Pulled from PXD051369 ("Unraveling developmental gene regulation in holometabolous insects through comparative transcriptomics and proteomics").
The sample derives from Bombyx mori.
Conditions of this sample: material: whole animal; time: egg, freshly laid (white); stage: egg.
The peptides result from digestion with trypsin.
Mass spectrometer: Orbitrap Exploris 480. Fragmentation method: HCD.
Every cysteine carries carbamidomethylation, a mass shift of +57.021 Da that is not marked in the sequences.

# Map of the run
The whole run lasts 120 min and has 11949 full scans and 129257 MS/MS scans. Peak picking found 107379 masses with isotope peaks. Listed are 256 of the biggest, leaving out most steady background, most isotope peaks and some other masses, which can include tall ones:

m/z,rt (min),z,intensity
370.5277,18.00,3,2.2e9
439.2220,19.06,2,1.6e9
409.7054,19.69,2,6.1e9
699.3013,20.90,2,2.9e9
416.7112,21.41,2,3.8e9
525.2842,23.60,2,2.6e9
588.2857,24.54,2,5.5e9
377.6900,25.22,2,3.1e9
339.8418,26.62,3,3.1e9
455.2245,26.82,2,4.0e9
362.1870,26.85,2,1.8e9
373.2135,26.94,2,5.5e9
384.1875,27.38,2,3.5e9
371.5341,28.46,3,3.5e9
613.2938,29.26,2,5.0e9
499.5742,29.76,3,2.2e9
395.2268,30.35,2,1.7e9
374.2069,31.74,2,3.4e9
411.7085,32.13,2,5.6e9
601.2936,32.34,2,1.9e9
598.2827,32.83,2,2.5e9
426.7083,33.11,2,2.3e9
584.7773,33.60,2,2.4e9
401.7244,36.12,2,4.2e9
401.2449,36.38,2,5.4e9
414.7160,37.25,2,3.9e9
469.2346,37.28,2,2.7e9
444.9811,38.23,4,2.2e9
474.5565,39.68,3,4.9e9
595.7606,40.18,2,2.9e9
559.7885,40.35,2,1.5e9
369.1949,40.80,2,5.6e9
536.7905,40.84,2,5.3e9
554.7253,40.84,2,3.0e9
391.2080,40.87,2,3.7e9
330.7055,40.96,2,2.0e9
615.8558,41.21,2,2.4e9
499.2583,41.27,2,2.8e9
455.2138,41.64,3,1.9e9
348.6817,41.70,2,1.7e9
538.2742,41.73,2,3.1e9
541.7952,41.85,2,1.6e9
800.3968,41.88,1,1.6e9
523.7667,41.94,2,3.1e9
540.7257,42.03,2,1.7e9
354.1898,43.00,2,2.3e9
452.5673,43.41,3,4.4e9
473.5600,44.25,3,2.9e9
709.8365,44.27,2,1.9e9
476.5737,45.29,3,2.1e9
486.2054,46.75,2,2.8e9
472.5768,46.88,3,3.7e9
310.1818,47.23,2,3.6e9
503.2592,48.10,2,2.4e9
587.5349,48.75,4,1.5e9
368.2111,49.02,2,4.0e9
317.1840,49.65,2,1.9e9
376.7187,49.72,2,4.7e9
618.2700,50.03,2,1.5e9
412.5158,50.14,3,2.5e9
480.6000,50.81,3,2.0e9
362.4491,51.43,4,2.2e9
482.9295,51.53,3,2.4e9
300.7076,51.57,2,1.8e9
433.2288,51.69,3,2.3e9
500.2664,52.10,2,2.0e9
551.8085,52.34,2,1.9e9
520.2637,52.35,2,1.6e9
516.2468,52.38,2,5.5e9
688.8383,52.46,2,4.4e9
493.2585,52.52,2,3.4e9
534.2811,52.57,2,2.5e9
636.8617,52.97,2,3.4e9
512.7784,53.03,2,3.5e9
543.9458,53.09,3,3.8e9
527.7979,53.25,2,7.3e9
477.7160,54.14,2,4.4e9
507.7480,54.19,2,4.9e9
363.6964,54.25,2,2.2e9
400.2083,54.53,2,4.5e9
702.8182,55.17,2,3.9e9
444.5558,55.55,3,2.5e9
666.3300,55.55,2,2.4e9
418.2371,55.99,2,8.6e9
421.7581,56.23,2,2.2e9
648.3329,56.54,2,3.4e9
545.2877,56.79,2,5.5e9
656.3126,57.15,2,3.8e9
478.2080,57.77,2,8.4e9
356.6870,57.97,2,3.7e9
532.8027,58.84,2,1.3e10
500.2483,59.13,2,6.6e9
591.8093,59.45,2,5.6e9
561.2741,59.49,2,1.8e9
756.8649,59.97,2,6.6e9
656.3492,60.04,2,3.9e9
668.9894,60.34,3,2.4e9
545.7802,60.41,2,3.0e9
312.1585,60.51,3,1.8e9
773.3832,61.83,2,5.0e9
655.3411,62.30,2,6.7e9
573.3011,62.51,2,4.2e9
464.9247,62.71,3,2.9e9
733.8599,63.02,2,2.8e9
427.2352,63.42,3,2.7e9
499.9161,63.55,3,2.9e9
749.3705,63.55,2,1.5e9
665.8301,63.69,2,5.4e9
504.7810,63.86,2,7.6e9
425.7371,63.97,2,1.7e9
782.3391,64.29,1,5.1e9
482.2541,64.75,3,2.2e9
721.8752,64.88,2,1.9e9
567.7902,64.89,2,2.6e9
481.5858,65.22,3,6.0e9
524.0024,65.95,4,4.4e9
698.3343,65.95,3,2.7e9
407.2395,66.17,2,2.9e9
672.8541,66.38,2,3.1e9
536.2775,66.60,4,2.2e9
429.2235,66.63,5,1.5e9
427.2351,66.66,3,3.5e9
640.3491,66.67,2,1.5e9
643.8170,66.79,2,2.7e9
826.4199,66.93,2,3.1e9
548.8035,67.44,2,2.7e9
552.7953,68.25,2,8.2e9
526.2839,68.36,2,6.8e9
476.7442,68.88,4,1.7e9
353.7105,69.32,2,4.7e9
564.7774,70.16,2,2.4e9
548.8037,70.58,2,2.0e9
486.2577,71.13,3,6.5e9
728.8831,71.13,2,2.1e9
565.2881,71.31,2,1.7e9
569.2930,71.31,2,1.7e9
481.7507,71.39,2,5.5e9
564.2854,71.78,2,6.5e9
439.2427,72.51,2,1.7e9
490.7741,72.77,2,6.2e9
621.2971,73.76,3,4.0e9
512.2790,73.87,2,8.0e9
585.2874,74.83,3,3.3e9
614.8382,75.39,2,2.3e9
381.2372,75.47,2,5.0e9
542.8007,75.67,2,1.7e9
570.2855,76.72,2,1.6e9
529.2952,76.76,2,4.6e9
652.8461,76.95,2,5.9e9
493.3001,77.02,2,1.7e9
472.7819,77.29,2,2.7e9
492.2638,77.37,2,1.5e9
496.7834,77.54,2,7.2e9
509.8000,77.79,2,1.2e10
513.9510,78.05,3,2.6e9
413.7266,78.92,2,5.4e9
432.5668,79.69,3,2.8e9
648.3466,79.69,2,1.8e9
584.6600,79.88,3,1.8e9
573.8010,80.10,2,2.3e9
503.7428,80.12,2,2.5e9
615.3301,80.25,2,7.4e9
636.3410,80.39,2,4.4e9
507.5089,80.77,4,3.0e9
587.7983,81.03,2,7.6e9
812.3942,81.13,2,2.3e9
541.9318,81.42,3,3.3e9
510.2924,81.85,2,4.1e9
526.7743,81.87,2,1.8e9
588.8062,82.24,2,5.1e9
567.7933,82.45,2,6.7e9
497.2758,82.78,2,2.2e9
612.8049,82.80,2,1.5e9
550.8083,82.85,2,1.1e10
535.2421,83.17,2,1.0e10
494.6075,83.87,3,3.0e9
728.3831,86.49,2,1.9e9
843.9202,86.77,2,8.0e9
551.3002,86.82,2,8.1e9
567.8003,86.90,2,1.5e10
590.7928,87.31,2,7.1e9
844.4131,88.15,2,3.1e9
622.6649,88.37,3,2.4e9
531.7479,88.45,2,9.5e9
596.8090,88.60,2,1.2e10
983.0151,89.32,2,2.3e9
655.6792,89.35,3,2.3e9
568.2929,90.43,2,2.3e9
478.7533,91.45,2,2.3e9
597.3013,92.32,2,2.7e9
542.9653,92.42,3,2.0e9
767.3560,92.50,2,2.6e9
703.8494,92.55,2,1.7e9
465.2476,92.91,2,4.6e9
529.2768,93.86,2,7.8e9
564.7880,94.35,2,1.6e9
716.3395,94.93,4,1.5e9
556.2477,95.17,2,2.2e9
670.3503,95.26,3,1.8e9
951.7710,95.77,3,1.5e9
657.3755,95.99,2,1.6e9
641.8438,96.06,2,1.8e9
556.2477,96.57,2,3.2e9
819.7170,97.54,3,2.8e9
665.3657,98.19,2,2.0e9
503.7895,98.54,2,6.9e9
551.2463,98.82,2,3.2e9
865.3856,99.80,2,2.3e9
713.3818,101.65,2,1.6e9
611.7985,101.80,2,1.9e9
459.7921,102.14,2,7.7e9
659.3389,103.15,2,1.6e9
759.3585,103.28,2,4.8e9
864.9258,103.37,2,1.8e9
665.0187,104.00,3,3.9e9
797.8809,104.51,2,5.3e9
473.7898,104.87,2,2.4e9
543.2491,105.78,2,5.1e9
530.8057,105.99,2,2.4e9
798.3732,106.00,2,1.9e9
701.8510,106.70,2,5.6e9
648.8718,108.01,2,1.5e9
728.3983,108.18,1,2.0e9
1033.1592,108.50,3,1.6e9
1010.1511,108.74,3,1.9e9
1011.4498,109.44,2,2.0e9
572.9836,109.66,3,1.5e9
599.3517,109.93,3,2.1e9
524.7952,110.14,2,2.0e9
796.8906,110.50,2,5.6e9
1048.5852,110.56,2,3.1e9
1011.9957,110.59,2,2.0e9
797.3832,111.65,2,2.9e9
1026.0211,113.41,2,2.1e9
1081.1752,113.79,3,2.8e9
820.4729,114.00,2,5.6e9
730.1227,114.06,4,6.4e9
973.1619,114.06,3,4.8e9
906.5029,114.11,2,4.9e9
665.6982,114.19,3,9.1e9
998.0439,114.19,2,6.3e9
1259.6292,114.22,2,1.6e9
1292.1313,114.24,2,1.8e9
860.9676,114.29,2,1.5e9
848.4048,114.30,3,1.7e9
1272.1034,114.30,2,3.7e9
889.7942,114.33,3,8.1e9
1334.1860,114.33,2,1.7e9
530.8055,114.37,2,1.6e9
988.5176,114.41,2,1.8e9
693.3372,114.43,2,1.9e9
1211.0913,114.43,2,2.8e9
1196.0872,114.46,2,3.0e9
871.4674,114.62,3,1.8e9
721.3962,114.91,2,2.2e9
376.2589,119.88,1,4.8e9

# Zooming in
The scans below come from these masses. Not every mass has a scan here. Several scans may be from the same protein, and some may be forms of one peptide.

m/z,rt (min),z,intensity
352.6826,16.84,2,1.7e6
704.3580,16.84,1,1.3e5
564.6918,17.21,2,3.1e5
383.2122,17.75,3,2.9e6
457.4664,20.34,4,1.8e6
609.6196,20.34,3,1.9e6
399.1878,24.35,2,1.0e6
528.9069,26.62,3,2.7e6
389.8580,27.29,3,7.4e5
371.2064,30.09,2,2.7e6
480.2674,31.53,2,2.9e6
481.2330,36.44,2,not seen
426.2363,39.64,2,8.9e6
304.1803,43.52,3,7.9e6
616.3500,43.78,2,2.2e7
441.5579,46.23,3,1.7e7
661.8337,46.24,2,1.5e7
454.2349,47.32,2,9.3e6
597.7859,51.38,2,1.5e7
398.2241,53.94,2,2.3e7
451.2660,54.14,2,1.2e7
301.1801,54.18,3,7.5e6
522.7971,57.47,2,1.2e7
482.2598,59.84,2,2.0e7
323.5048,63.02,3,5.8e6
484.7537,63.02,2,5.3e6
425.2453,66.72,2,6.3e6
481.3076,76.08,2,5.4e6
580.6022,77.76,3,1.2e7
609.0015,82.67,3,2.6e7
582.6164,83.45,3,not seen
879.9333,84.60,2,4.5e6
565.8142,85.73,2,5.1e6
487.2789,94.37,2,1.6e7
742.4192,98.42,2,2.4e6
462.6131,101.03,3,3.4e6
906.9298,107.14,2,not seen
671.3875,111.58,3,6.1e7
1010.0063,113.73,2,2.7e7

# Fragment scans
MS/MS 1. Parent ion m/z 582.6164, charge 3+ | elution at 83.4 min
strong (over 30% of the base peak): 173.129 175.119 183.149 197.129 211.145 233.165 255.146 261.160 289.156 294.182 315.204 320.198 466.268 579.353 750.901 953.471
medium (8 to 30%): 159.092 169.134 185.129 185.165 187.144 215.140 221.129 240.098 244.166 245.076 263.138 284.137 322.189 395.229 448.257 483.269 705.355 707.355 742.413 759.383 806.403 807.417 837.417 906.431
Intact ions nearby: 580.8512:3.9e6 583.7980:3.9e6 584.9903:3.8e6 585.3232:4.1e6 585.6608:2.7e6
Peaks accounted for: 294.182 [y2] | 395.229 [y3] | 448.257 [y4-H2O] | 466.268 [y4] | 579.353 [y5] | 742.413 [y6]
Match: MKEELEDEYLATFK
Certainty: good
Protein: Sorting nexin (A0A8R2AW52)

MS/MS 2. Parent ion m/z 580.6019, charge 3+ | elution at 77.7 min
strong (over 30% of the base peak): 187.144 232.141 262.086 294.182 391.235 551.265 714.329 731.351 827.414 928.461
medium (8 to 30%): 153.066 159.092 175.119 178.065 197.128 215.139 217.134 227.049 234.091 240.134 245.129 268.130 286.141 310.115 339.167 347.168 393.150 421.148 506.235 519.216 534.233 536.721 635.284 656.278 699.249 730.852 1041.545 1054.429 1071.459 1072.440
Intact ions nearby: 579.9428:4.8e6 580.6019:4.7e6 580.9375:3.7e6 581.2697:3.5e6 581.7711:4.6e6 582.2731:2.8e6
Peaks accounted for: 187.144 [internal LT-CO] | 197.128 [internal LT-H2O] | 215.139 [internal LT] | 217.134 [internal PF-CO] | 234.091 [a2] | 245.129 [internal PF] | 262.086 [b2] | 294.182 [y2] | 310.115 [internal GDH] | 391.235 [y3] | 551.265 [y4] | 699.249 [b6] | 714.329 [y5] | 730.852 [y12-H2O++] | 731.351 [y12-NH3++] | 827.414 [y6] | 928.461 [y7] | 1041.545 [y8]
Match: TCQGDHLTLYCPFK
Certainty: firm
Protein: Eukaryotic translation initiation factor 3 subunit G (eIF3-S4, Q1HE00)

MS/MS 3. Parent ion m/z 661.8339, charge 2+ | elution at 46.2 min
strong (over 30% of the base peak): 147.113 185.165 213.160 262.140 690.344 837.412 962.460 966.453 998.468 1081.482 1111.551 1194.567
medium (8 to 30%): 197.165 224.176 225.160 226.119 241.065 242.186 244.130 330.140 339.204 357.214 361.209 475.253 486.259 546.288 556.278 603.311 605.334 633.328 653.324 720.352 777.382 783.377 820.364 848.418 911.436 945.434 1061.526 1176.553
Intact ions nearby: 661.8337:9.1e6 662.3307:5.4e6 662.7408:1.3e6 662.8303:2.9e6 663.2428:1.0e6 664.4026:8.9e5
Peaks accounted for: 147.113 [y1] | 224.176 [b2-H2O] | 225.160 [b2-NH3] | 242.186 [b2] | 244.130 [y2-H2O] | 262.140 [y2] | 330.140 [internal SGAN] | 339.204 [b3-H2O] | 357.214 [b3] | 361.209 [y3] | 475.253 [y4] | 486.259 [b4] | 546.288 [y5] | 603.311 [y6] | 605.334 [a5] | 633.328 [b5] | 653.324 [precursor-NH3++] | 690.344 [y7] | 720.352 [b6] | 777.382 [b7] | 837.412 [y8] | 848.418 [b8] | 945.434 [b9-NH3] | 962.460 [b9] | 966.453 [y9] | 1061.526 [b10] | 1081.482 [y10] | 1176.553 [b11] | 1194.567 [y11]
Match: KLDEFSGANVDK
Certainty: firm
Protein: Thioredoxin (778509, A0FDR1)
Apparently also in the isolation window: IVLSGAGGVEHER (2+, m/z 662.36): 213.160 [b2] | 783.377 [y7] | 911.436 [y9] | 998.468 [y10] | 1111.551 [y11]

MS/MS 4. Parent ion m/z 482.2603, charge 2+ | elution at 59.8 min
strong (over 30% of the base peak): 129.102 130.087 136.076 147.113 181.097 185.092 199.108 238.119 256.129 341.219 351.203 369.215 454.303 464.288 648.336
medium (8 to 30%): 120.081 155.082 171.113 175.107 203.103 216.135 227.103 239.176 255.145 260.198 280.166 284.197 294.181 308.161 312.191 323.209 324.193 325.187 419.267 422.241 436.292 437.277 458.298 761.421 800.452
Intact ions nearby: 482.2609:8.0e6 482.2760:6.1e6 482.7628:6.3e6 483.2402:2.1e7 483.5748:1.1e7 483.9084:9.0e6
Peaks accounted for: 120.081 [Imm-F] | 129.102 [y1-H2O] | 130.087 [y1-NH3] | 147.113 [y1] | 175.107 [a2] | 185.092 [b2-H2O] | 203.103 [b2] | 294.181 [internal TLP-H2O] | 312.191 [internal TLP] | 422.241 [y3] | 648.336 [y5] | 761.421 [y6]
Match: TTLPEFQK
Certainty: good
Protein: Sorting nexin (A0A8R2AW52)

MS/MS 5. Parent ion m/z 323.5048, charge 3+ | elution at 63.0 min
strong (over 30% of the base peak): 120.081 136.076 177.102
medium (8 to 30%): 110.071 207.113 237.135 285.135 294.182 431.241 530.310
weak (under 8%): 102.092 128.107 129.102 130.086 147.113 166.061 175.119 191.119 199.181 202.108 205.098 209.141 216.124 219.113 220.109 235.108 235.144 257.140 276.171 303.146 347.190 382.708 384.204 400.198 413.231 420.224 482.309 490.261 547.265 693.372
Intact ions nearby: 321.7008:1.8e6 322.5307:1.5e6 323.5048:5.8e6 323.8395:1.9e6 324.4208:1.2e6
Peaks accounted for: 110.071 [Imm-H] | 120.081 [Imm-F] | 129.102 [y1-H2O] | 130.086 [y1-NH3] | 136.076 [Imm-Y] | 147.113 [y1] | 177.102 [a2] | 191.119 [internal FA-CO] | 205.098 [b2] | 207.113 [internal AY-CO] | 209.141 [internal VH-CO] | 216.124 [y3++] | 219.113 [internal FA] | 235.108 [internal AY] | 237.135 [internal VH] | 257.140 [internal HF-CO] | 276.171 [y2-H2O] | 285.135 [internal HF] | 294.182 [y2] | 347.190 [y5++] | 382.708 [y6++] | 384.204 [internal VHF] | 400.198 [internal YVH] | 413.231 [y3-H2O] | 431.241 [y3] | 530.310 [y4] | 547.265 [internal YVHF] | 693.372 [y5]
Match: GFAYVHFK
Certainty: firm
Protein: Eukaryotic translation initiation factor 3 subunit G (eIF3-S4, Q1HE00)

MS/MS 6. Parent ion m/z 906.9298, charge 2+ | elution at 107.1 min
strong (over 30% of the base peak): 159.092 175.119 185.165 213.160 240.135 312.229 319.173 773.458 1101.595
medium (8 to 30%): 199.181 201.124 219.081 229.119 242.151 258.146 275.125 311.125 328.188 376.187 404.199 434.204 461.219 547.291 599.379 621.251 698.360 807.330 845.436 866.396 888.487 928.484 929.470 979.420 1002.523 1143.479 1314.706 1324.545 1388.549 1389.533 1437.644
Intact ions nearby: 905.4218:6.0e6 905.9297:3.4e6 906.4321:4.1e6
Peaks accounted for: 159.092 [Imm-W] | 185.165 [a2] | 213.160 [b2] | 312.229 [b3] | 328.188 [internal VID] | 376.187 [internal IDF] | 404.199 [y3] | 461.219 [y4] | 621.251 [y5] | 807.330 [y6] | 979.420 [y8] | 1324.545 [y11-CH4SO] | 1388.549 [y11] | 1437.644 [y12-CH4SO]
Match: LVVIDFM[Oxidation]ATWCGPCK
Certainty: firm
Protein: Thioredoxin (778509, A0FDR1)

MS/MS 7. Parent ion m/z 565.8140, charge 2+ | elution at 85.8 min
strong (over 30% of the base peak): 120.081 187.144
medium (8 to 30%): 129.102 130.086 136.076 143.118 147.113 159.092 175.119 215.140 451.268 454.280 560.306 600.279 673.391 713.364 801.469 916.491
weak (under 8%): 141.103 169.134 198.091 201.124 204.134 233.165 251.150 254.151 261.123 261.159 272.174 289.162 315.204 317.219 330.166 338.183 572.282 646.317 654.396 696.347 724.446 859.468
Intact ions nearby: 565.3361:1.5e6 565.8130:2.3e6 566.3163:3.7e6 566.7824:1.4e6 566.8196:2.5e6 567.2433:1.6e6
Peaks accounted for: 129.102 [y1-H2O] | 130.086 [y1-NH3] | 147.113 [y1] | 159.092 [Imm-W] | 254.151 [b3-H2O] | 560.306 [y5] | 673.391 [y6] | 859.468 [y7]
Match: ASLWLADVQK
Certainty: good
Protein: Exportin-1/Importin-beta-like domain-containing protein (A0A8R2QW46)

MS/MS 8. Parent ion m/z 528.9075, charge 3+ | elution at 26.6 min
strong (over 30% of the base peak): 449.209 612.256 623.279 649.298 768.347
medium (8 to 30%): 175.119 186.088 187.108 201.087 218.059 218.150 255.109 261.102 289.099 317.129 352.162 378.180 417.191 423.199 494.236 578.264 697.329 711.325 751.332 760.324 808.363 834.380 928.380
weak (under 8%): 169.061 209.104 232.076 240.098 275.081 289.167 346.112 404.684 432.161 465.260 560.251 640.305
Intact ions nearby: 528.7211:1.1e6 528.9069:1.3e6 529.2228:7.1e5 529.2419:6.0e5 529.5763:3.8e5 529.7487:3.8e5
Peaks accounted for: 186.088 [internal QG] | 187.108 [a2] | 201.087 [internal AE] | 209.104 [internal HA] | 218.150 [y2] | 232.076 [internal AC] | 352.162 [b3] | 378.180 [y3] | 404.684 [b8++] | 423.199 [b4] | 494.236 [b5] | 560.251 [y5-H2O] | 578.264 [y5] | 623.279 [b6] | 649.298 [y6] | 751.332 [b7] | 760.324 [y7-NH3] | 808.363 [b8] | 834.380 [y8]
Match: DVHAAEQGQAEACAK
Certainty: firm
Protein: Sorting nexin (A0A8R2AW52)

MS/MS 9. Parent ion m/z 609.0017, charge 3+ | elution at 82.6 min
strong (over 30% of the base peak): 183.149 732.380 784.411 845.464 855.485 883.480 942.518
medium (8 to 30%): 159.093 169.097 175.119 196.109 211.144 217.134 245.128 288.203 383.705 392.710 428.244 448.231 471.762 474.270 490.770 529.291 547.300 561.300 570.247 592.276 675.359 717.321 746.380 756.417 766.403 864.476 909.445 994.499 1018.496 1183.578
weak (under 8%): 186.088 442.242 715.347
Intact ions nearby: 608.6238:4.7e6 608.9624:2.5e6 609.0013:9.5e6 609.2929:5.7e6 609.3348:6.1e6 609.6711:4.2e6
Peaks accounted for: no assignments
Match: no reliable match

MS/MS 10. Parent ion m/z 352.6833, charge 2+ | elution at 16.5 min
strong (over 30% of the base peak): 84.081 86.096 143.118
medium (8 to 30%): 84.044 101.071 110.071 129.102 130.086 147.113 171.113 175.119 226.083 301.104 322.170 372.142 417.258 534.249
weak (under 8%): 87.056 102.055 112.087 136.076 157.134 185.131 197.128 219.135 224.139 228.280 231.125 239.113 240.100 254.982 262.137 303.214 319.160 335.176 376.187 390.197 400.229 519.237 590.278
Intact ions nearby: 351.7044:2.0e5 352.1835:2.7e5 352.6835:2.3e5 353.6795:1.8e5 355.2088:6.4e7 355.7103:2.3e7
Peaks accounted for: 84.044 [Imm-E-H2O] | 84.081 [Imm-K-NH3] | 86.096 [Imm-L/I] | 102.055 [Imm-E] | 129.102 [y1-H2O] | 130.086 [y1-NH3] | 147.113 [y1] | 157.134 [a2] | 185.131 [b2] | 262.137 [y2] | 319.160 [y3] | 390.197 [y4] | 519.237 [y5] | 590.278 [y6]
Match: LAEAGDK as its M+1 isotope
Certainty: good
Protein: Thioredoxin (778509, A0FDR1)

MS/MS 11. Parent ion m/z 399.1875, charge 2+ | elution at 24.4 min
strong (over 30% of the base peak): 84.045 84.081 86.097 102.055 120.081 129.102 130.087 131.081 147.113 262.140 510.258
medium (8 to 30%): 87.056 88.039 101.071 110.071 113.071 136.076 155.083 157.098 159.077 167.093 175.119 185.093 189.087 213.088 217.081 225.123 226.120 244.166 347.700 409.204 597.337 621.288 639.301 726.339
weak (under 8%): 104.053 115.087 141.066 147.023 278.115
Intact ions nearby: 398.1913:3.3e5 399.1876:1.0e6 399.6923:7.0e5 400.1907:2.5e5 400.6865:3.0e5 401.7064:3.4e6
Peaks accounted for: 84.045 [Imm-E-H2O] | 84.081 [Imm-K-NH3] | 88.039 [Imm-D] | 102.055 [Imm-E] | 120.081 [Imm-F] | 129.102 [y1-H2O] | 130.087 [y1-NH3] | 131.081 [a2] | 141.066 [b2-H2O] | 147.113 [y1] | 159.077 [b2] | 262.140 [y2] | 510.258 [y4] | 621.288 [y5-H2O] | 639.301 [y5] | 726.339 [y6]
Match: ASETFDK
Certainty: firm
Protein: Sorting nexin (A0A8R2AW52)

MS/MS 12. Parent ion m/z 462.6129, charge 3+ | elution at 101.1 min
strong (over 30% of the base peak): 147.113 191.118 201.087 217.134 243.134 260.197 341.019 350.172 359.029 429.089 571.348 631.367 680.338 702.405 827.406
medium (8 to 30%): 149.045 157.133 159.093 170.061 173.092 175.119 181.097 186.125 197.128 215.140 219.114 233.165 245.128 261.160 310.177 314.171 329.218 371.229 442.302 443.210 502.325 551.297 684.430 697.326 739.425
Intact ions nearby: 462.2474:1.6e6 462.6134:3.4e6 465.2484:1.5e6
Peaks accounted for: 147.113 [y1] | 260.197 [y2] | 314.171 [internal ELA] | 329.218 [b3] | 371.229 [y3-H2O] | 442.302 [b4] | 502.325 [y4] | 571.348 [b5] | 631.367 [y5] | 684.430 [b6] | 702.405 [y6]
Match: KSLIELAELEIK
Certainty: firm
Protein: Sorting nexin (A0A8R2AW52)

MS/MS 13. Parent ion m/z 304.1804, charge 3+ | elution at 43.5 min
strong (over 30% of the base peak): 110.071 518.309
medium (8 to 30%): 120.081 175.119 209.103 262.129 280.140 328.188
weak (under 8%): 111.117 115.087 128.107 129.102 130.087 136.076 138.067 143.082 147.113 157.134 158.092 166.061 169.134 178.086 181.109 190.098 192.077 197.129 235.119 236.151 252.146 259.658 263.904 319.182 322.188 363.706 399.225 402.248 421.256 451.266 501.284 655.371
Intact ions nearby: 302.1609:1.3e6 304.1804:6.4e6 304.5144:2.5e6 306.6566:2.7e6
Peaks accounted for: 110.071 [Imm-H] | 115.087 [internal AA-CO] | 120.081 [Imm-F] | 143.082 [internal AA] | 157.134 [a2] | 158.092 [y1-NH3] | 169.134 [internal PV-CO] | 175.119 [y1] | 181.109 [internal AH-CO] | 197.129 [internal PV] | 209.103 [internal AH] | 235.119 [internal HP] | 259.658 [y4++] | 280.140 [internal AAH] | 322.188 [y2] | 328.188 [y5++] | 363.706 [y6++] | 399.225 [y7++] | 421.256 [y3] | 501.284 [y4-NH3] | 518.309 [y4] | 655.371 [y5]
Match: LAAHPVFR
Certainty: firm
Protein: Sorting nexin (A0A8R2AW52)

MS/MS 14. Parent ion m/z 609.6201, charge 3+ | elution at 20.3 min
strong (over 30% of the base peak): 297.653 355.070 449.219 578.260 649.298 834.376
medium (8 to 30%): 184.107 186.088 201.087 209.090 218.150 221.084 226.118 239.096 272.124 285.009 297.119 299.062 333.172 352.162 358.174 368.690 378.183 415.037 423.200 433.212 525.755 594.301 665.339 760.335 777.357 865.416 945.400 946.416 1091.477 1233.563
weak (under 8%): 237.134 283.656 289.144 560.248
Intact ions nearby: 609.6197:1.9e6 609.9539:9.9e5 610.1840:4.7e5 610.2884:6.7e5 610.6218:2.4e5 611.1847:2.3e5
Compared with scan 8, the neutral mass is about 242.14 Da heavier. Shared peaks include that scan's y2, y3, y5, y6 and y8. Moved by the same mass, divided by the ion's charge: that scan's b3 to 594.301 (b5 here), b4 to 665.339 (b6 here), b6 to 865.416 (b8 here), b8++ to 525.755 (b10++ here).
Peaks accounted for: 186.088 [internal QG] | 201.087 [internal AE] | 218.150 [y2] | 226.118 [b2-NH3] | 237.134 [internal VH] | 272.124 [internal AAE] | 289.144 [b5-NH3++] | 297.653 [b5++] | 333.172 [b6++] | 352.162 [internal DVH] | 358.174 [b3] | 368.690 [b7++] | 378.183 [y3] | 423.200 [internal DVHA] | 433.212 [b8++] | 449.219 [y4] | 525.755 [b10++] | 560.248 [y5-H2O] | 578.260 [y5] | 594.301 [b5] | 649.298 [y6] | 665.339 [b6] | 760.335 [y7-NH3] | 777.357 [y7] | 834.376 [y8] | 865.416 [b8] | 1091.477 [y10] | 1233.563 [y12]
Match: NKDVHAAEQGQAEACAK
Certainty: firm
Protein: Sorting nexin (A0A8R2AW52)

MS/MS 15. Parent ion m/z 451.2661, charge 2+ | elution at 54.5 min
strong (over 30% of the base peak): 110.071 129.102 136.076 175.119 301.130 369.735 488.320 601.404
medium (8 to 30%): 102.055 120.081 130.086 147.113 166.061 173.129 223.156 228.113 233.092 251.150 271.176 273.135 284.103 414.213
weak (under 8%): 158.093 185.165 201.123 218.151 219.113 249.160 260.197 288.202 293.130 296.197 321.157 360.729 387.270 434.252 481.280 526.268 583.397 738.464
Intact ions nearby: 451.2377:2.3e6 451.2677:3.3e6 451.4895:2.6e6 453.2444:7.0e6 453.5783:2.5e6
Peaks accounted for: 158.093 [y1-NH3] | 173.129 [internal IS-CO] | 175.119 [y1] | 201.123 [internal IS] | 271.176 [y2-NH3] | 273.135 [a2] | 284.103 [b2-NH3] | 288.202 [y2] | 301.130 [b2] | 414.213 [b3] | 488.320 [y4] | 583.397 [y5-H2O] | 601.404 [y5]
Match: WNIISLR
Certainty: good
Protein: UDP-glucose 4-epimerase (A0A8R2M494)

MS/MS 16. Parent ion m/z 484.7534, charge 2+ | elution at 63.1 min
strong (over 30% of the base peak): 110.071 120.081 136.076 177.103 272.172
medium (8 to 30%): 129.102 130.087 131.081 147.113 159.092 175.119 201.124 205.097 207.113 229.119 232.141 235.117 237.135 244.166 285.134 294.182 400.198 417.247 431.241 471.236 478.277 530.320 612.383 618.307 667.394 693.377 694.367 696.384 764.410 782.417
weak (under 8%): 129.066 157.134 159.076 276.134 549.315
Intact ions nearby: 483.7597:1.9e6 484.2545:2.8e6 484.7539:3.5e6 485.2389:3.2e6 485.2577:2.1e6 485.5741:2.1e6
The same neutral mass as scan 5, in a different charge state and at about the same time. Recurring here: scan 5's b2, y1, y2, y3 and y5.
Peaks accounted for: 110.071 [Imm-H] | 120.081 [Imm-F] | 129.102 [y1-H2O] | 130.087 [y1-NH3] | 136.076 [Imm-Y] | 147.113 [y1] | 177.103 [a2] | 205.097 [b2] | 237.135 [internal VH] | 276.134 [b3] | 285.134 [internal HF] | 294.182 [y2] | 400.198 [internal YVH] | 431.241 [y3] | 471.236 [internal AYVH] | 693.377 [y5] | 764.410 [y6]
Match: GFAYVHFK
Certainty: good
Protein: Eukaryotic translation initiation factor 3 subunit G (eIF3-S4, Q1HE00)

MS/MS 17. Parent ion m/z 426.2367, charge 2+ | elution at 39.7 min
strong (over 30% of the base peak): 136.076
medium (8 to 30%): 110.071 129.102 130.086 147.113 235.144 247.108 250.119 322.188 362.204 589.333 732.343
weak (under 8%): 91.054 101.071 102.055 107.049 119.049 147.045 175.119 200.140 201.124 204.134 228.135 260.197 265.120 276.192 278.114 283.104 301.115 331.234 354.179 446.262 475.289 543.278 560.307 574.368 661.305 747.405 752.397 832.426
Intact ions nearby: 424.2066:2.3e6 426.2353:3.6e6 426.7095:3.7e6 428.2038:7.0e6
Peaks accounted for: 129.102 [y1-H2O] | 130.086 [y1-NH3] | 136.076 [Imm-Y] | 147.113 [y1] | 200.140 [internal NL-CO] | 204.134 [y2] | 228.135 [internal NL] | 235.144 [a2] | 250.119 [internal YN-CO] | 278.114 [internal YN] | 362.204 [y4] | 475.289 [y5] | 589.333 [y6] | 752.397 [y7]
Match: VYNLGTGK
Certainty: firm
Protein: UDP-glucose 4-epimerase (A0A8R2M494)

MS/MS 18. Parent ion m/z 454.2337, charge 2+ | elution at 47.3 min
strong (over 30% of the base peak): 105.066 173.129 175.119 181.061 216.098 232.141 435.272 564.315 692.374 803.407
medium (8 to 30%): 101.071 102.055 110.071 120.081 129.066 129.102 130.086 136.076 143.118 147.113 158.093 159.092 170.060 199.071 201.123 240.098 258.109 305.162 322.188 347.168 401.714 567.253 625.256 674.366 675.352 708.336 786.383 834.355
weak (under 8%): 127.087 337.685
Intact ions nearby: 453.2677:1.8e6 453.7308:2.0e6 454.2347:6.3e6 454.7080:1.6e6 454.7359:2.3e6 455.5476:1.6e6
Peaks accounted for: 101.071 [Imm-Q] | 102.055 [Imm-E] | 120.081 [Imm-F] | 158.093 [y1-NH3] | 175.119 [y1] | 199.071 [b2-NH3] | 216.098 [b2] | 240.098 [internal QE-H2O] | 258.109 [internal QE] | 305.162 [y2-NH3] | 322.188 [y2] | 337.685 [y5-H2O++] | 401.714 [y6-H2O++] | 435.272 [y3] | 564.315 [y4] | 674.366 [y5-H2O] | 675.352 [y5-NH3] | 692.374 [y5] | 803.407 [y6-NH3]
Match: SQQELFR
Certainty: firm
Protein: Sorting nexin (A0A8R2AW52)

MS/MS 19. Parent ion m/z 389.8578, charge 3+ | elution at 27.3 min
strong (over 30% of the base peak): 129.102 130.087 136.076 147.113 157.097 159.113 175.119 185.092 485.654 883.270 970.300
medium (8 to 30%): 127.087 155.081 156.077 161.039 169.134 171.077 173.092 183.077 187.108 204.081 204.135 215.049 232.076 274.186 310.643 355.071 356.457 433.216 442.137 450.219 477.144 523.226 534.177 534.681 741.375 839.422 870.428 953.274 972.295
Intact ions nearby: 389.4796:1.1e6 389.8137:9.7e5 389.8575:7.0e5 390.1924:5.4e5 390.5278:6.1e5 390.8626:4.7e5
Peaks accounted for: 129.102 [y1-H2O] | 130.087 [y1-NH3] | 147.113 [y1] | 159.113 [y3++] | 187.108 [y2-NH3] | 204.081 [a2] | 204.135 [y2] | 232.076 [b2]
Match: ACPGGAAEHIGK
Certainty: good
Protein: Exportin-1/Importin-beta-like domain-containing protein (A0A8R2QW46)

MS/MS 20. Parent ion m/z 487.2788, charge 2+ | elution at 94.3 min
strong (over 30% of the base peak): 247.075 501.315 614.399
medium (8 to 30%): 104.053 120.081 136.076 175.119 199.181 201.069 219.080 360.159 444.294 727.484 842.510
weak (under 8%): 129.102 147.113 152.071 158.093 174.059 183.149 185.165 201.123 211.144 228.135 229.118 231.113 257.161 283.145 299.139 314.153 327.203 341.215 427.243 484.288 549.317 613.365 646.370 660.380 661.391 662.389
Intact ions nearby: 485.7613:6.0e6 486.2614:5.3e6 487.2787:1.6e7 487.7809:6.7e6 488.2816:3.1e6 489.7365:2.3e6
Peaks accounted for: 104.053 [Imm-M] | 158.093 [y1-NH3] | 175.119 [y1] | 201.123 [internal DL-CO] | 219.080 [a2] | 228.135 [internal IGG] | 229.118 [internal DL] | 247.075 [b2] | 257.161 [y2-NH3] | 327.203 [internal GGLV] | 360.159 [b3] | 444.294 [y4] | 484.288 [y5-NH3] | 501.315 [y5] | 614.399 [y6] | 727.484 [y7] | 842.510 [y8]
Match: MDLIGGLVR
Certainty: firm
Protein: Sorting nexin (A0A8R2AW52)

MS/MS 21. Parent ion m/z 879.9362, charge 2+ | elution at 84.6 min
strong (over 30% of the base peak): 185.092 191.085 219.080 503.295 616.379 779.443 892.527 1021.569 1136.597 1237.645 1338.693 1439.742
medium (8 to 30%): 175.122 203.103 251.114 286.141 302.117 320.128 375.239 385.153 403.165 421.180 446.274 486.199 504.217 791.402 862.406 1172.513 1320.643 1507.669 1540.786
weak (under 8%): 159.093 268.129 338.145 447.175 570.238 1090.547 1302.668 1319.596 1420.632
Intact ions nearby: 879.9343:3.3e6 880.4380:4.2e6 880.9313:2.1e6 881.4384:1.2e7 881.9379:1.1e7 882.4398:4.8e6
Peaks accounted for: 175.122 [y1] | 185.092 [internal TT-H2O] | 191.085 [a2] | 203.103 [internal TT] | 219.080 [b2] | 302.117 [b3-H2O] | 320.128 [b3] | 375.239 [y3] | 403.165 [b4-H2O] | 421.180 [b4] | 446.274 [y4] | 447.175 [internal TTDE] | 503.295 [y5] | 504.217 [b5-H2O] | 616.379 [y6] | 779.443 [y7] | 892.527 [y8] | 1021.569 [y9] | 1136.597 [y10] | 1237.645 [y11] | 1338.693 [y12] | 1439.742 [y13] | 1540.786 [y14]
Match: SMTTTTDEIYLGATVR
Certainty: firm
Protein: Sorting nexin (A0A8R2AW52)

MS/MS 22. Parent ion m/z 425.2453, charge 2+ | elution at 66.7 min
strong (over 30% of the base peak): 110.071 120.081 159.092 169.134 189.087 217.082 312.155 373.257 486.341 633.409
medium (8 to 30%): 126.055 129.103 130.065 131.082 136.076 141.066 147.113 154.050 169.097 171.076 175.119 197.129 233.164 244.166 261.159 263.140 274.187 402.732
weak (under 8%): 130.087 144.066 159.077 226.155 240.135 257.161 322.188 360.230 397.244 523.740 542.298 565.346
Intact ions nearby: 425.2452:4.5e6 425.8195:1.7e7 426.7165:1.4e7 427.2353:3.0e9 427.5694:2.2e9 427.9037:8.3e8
Peaks accounted for: 120.081 [Imm-F] | 175.119 [y1] | 189.087 [a2] | 217.082 [b2] | 257.161 [y2-NH3] | 274.187 [y2] | 360.230 [internal FIV] | 373.257 [y3] | 486.341 [y4] | 633.409 [y5]
Match: SEFIVVR
Certainty: firm
Protein: Sorting nexin (A0A8R2AW52)

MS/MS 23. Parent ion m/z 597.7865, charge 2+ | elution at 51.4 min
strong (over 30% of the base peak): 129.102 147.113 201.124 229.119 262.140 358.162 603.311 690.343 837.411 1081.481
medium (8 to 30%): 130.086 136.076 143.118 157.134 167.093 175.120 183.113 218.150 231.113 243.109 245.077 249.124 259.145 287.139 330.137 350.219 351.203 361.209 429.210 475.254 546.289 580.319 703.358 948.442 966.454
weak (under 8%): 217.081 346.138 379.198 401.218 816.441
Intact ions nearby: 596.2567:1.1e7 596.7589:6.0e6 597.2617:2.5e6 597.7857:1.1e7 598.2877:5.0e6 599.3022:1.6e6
Against scan 3, this peptide measures about 128.09 Da lighter. Recurring here: that scan's y3, y4, y5, y6, y7, y8, y9 and y10. Shifted by that mass: scan 3's b3 to 229.119 (b2 here), b4 to 358.162 (b3 here).
Peaks accounted for: 129.102 [y1-H2O] | 130.086 [y1-NH3] | 147.113 [y1] | 201.124 [a2] | 217.081 [internal DE-CO] | 229.119 [b2] | 243.109 [internal GAN] | 245.077 [internal DE] | 262.140 [y2] | 358.162 [b3] | 361.209 [y3] | 475.254 [y4] | 546.289 [y5] | 603.311 [y6] | 690.343 [y7] | 837.411 [y8] | 948.442 [y9-H2O] | 966.454 [y9] | 1081.481 [y10]
Match: LDEFSGANVDK
Certainty: firm
Protein: Thioredoxin (778509, A0FDR1)

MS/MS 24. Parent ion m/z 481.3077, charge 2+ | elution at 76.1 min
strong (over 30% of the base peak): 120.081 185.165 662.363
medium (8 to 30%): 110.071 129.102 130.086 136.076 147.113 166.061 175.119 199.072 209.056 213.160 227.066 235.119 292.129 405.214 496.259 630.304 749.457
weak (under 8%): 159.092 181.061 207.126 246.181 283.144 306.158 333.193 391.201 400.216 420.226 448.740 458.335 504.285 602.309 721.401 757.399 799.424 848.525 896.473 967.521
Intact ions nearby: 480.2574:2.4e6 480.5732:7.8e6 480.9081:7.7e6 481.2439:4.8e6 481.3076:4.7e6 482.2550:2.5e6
Peaks accounted for: 129.102 [y1-H2O] | 130.086 [y1-NH3] | 136.076 [Imm-Y] | 147.113 [y1] | 185.165 [a2] | 213.160 [b2] | 246.181 [y2] | 391.201 [internal VYQ] | 405.214 [internal YQL] | 458.335 [y4] | 504.285 [b4] | 749.457 [y6] | 848.525 [y7]
Match: IVYQLVVK
Certainty: firm
Protein: Arrestin C-terminal-like domain-containing protein (A0A8R2ALU9)

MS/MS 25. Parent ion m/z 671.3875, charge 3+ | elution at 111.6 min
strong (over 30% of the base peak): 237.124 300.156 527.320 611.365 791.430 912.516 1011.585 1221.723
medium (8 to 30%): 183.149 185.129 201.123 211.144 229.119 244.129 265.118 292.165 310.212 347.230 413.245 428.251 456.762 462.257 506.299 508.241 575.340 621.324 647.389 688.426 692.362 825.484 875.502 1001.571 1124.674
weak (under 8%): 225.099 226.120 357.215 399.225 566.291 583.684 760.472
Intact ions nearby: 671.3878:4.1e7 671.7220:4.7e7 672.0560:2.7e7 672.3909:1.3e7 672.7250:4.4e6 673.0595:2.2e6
Peaks accounted for: 183.149 [internal PL-CO] | 185.129 [internal IA] | 201.123 [internal SL] | 211.144 [internal PL] | 225.099 [internal SH] | 229.119 [internal DI] | 237.124 [a2] | 244.129 [internal KD] | 265.118 [b2] | 292.165 [internal YK] | 300.156 [internal DIA] | 310.212 [internal VPL] | 347.230 [y3] | 357.215 [internal KDI] | 399.225 [internal DIAV] | 413.245 [y7++] | 428.251 [internal KDIA] | 456.762 [y8++] | 462.257 [y4] | 506.299 [y9++] | 508.241 [b4] | 575.340 [y5] | 611.365 [y11++] | 621.324 [b5] | 647.389 [internal PLVSHL] | 688.426 [y6] | 692.362 [b6] | 791.430 [b7] | 825.484 [y7] | 912.516 [y8] | 1001.571 [b9] | 1011.585 [y9] | 1124.674 [y10] | 1221.723 [y11]
Match: TYKDIAVPLVSHLIDSLK
Certainty: fair

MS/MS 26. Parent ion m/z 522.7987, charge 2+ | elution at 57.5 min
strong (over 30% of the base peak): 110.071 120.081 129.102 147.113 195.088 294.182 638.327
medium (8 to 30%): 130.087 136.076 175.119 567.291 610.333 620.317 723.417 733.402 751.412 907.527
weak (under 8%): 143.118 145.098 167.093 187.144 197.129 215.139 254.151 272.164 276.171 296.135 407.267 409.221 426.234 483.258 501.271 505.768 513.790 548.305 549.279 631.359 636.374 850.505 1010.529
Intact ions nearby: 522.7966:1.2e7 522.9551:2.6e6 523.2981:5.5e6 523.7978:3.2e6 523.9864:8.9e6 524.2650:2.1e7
Peaks accounted for: 110.071 [Imm-H] | 120.081 [Imm-F] | 129.102 [y1-H2O] | 130.087 [y1-NH3] | 147.113 [y1] | 167.093 [a2] | 187.144 [internal TI-CO] | 195.088 [b2] | 197.129 [internal TI-H2O] | 215.139 [internal TI] | 276.171 [y2-H2O] | 294.182 [y2] | 296.135 [b3] | 407.267 [y3] | 409.221 [b4] | 513.790 [precursor-H2O++] | 549.279 [b6-H2O] | 567.291 [b6] | 610.333 [a7] | 620.317 [b7-H2O] | 636.374 [y6] | 638.327 [b7] | 723.417 [a8] | 733.402 [b8-H2O] | 751.412 [b8] | 850.505 [y8] | 907.527 [y9]
Match: HGTITGAIFK
Certainty: good
Protein: Late endosomal/lysosomal adaptor and MAPK and MTOR activator 5 (101746912, A0A8R2AK28)

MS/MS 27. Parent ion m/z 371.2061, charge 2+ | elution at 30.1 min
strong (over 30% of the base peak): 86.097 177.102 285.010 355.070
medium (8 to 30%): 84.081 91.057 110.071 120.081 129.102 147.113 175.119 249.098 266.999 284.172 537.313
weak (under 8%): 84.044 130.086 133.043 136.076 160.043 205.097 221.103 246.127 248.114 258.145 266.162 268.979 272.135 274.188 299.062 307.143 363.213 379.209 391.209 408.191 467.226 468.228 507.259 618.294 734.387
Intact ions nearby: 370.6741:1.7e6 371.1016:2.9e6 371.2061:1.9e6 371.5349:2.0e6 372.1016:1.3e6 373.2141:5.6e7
Peaks accounted for: 84.081 [Imm-K-NH3] | 110.071 [Imm-H] | 120.081 [Imm-F] | 129.102 [y1-H2O] | 130.086 [y1-NH3] | 147.113 [y1] | 177.102 [a2] | 205.097 [b2] | 266.162 [y2-H2O] | 284.172 [y2] | 391.209 [internal GPVH] | 537.313 [y5]
Match: GFGPVHK
Certainty: good
Protein: Eukaryotic translation initiation factor 3 subunit G (eIF3-S4, Q1HE00)
Apparently also in the isolation window: IQHVQVTCK (3+, m/z 371.53): 307.143 [y2] | 379.209 [b3] | 408.191 [y3] | 507.259 [y4] | 734.387 [y6]

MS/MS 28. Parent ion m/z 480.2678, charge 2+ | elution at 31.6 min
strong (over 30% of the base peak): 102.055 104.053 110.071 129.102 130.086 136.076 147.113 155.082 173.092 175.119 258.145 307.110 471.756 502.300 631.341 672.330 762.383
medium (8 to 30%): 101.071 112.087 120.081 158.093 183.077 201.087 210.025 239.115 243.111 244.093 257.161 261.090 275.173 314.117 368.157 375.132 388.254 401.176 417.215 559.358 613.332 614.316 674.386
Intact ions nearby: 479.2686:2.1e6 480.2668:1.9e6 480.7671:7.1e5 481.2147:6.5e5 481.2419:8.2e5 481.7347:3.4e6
Peaks accounted for: 102.055 [Imm-E] | 112.087 [Imm-R-NH3] | 158.093 [y1-NH3] | 175.119 [y1] | 401.176 [b3] | 471.756 [precursor-NH3++] | 559.358 [y5] | 672.330 [b6] | 674.386 [y6]
Match: REDVTAIR
Certainty: firm
Protein: Eukaryotic translation initiation factor 3 subunit G (eIF3-S4, Q1HE00)

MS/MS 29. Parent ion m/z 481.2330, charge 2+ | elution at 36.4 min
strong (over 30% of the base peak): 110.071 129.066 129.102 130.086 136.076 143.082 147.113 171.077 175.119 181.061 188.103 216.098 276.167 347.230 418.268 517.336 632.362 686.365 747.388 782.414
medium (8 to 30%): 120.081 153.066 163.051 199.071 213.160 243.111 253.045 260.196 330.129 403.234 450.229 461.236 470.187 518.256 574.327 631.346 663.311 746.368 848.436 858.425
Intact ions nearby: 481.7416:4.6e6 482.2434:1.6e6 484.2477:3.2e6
Peaks accounted for: 129.066 [b2] | 175.119 [y1] | 188.103 [a3] | 216.098 [b3] | 403.234 [y3] | 518.256 [y4] | 631.346 [y5] | 746.368 [y6]
Match: AGSDLDVER
Certainty: firm
Protein: RRM domain-containing protein (A0A8R2C4S0)

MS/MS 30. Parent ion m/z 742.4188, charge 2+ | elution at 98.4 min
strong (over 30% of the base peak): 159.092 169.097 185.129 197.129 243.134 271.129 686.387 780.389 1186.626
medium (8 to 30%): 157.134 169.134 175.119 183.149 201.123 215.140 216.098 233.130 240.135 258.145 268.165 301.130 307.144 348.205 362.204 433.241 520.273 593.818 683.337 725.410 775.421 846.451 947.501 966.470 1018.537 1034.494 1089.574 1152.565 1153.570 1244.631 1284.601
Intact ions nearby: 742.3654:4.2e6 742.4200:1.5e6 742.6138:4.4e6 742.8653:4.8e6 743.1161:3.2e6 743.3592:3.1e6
Peaks accounted for: 157.134 [a2] | 185.129 [b2] | 240.135 [internal PAA] | 307.144 [y2] | 593.818 [y11++] | 775.421 [y6] | 846.451 [y7] | 947.501 [y8] | 1018.537 [y9] | 1089.574 [y10] | 1186.626 [y11]
Match: LALPAATALQNICK
Certainty: firm
Protein: Exportin-1/Importin-beta-like domain-containing protein (A0A8R2QW46)

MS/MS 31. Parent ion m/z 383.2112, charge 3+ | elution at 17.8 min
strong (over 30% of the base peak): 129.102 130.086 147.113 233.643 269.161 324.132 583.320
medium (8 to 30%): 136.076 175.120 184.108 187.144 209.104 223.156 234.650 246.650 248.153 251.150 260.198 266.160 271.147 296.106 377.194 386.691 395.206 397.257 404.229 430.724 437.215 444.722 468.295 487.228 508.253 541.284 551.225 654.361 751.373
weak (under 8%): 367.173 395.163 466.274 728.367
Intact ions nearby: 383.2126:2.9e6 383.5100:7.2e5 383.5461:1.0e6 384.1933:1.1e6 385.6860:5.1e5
Peaks accounted for: 129.102 [y1-H2O] | 130.086 [y1-NH3] | 147.113 [y1] | 234.650 [y4++] | 248.153 [b2-H2O] | 260.198 [y2] | 266.160 [b2] | 324.132 [internal DAH] | 377.194 [b3-H2O] | 395.206 [b3] | 397.257 [y3] | 437.215 [internal DAHI] | 444.722 [b8++] | 468.295 [y4] | 583.320 [y5] | 654.361 [y6] | 751.373 [b7]
Match: HKEVADAHIK
Certainty: firm
Protein: Sorting nexin (A0A8R2AW52)

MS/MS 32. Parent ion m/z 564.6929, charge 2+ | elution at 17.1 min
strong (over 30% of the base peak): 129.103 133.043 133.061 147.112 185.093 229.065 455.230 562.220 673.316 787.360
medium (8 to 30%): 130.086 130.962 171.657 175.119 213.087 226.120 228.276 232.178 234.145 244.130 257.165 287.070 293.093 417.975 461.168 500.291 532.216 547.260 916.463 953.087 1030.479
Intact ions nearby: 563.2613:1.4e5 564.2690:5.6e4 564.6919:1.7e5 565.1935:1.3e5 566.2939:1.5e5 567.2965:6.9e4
Peaks accounted for: no assignments
Match: not identified

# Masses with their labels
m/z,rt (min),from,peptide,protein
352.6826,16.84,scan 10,LAEAGDK as its M+1 isotope,Thioredoxin (A0FDR1)
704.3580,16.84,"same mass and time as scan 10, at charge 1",LAEAGDK as its M+1 isotope,Thioredoxin (A0FDR1)
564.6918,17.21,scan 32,unknown,-
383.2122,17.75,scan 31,HKEVADAHIK,Sorting nexin (A0A8R2AW52)
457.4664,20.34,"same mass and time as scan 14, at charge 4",NKDVHAAEQGQAEACAK,Sorting nexin (A0A8R2AW52)
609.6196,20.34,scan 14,NKDVHAAEQGQAEACAK,Sorting nexin (A0A8R2AW52)
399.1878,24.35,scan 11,ASETFDK,Sorting nexin (A0A8R2AW52)
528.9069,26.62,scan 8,DVHAAEQGQAEACAK,Sorting nexin (A0A8R2AW52)
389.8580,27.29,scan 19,ACPGGAAEHIGK,Exportin-1/Importin-beta-like domain-containing protein (A0A8R2QW46)
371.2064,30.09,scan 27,GFGPVHK,eIF3-S4
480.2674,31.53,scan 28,REDVTAIR,eIF3-S4
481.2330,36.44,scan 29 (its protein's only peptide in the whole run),AGSDLDVER,RRM domain-containing protein (A0A8R2C4S0) (rests on one peptide)
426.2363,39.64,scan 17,VYNLGTGK,UDP-glucose 4-epimerase (A0A8R2M494)
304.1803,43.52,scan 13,LAAHPVFR,Sorting nexin (A0A8R2AW52)
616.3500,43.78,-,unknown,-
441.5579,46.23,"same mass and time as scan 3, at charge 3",KLDEFSGANVDK,Thioredoxin (A0FDR1)
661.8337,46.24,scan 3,KLDEFSGANVDK,Thioredoxin (A0FDR1)
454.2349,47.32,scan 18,SQQELFR,Sorting nexin (A0A8R2AW52)
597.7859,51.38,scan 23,LDEFSGANVDK,Thioredoxin (A0FDR1)
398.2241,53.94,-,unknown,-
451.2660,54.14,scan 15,WNIISLR,UDP-glucose 4-epimerase (A0A8R2M494)
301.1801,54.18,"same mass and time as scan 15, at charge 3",WNIISLR,UDP-glucose 4-epimerase (A0A8R2M494)
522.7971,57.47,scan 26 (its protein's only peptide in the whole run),HGTITGAIFK,Late endosomal/lysosomal adaptor and MAPK and MTOR activator 5 (A0A8R2AK28) (rests on one peptide)
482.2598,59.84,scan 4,TTLPEFQK,Sorting nexin (A0A8R2AW52)
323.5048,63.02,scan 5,GFAYVHFK,eIF3-S4
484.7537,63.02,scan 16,GFAYVHFK,eIF3-S4
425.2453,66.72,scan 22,SEFIVVR,Sorting nexin (A0A8R2AW52)
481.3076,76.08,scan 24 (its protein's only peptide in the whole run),IVYQLVVK,Arrestin C-terminal-like domain-containing protein (A0A8R2ALU9) (rests on one peptide)
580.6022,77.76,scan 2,TCQGDHLTLYCPFK,eIF3-S4
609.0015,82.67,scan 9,unknown,-
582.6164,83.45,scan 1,MKEELEDEYLATFK,Sorting nexin (A0A8R2AW52)
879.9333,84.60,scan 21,SMTTTTDEIYLGATVR,Sorting nexin (A0A8R2AW52)
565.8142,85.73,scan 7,ASLWLADVQK,Exportin-1/Importin-beta-like domain-containing protein (A0A8R2QW46)
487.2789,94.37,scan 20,MDLIGGLVR,Sorting nexin (A0A8R2AW52)
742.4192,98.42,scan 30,LALPAATALQNICK,Exportin-1/Importin-beta-like domain-containing protein (A0A8R2QW46)
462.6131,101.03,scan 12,KSLIELAELEIK,Sorting nexin (A0A8R2AW52)
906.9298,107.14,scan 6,LVVIDFM[Oxidation]ATWCGPCK,Thioredoxin (A0FDR1)
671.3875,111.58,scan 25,TYKDIAVPLVSHLIDSLK (uncertain),-
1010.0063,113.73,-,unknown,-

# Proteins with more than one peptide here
- Scans 1, 4, 8, 11, 12, 13, 14, 18, 20, 21, 22 and 31: 12 peptides of Sorting nexin (A0A8R2AW52). These scans cover residues 69-83, 140-153, 166-173, 196-220, 254-263, 286-292, 350-366, 391-402 and 406-412 of its 422 residues.
- Scans 2, 5, 16, 27 and 28: 4 peptides of Eukaryotic translation initiation factor 3 subunit G (eIF3-S4, Q1HE00). These scans cover residues 130-143, 188-195, 214-220 and 234-241 of its 274 residues.
- Scans 3, 6, 10 and 23: 4 peptides of Thioredoxin (778509, A0FDR1). These scans cover residues 15-36 and 86-97 of its 106 residues.
- Scans 7, 19 and 30: 3 peptides of Exportin-1/Importin-beta-like domain-containing protein (A0A8R2QW46). These scans cover residues 28-37 and 513-538 of its 926 residues.
- Scans 15 and 17: 2 peptides of UDP-glucose 4-epimerase (A0A8R2M494). These scans cover residues 179-185 and 268-275 of its 361 residues.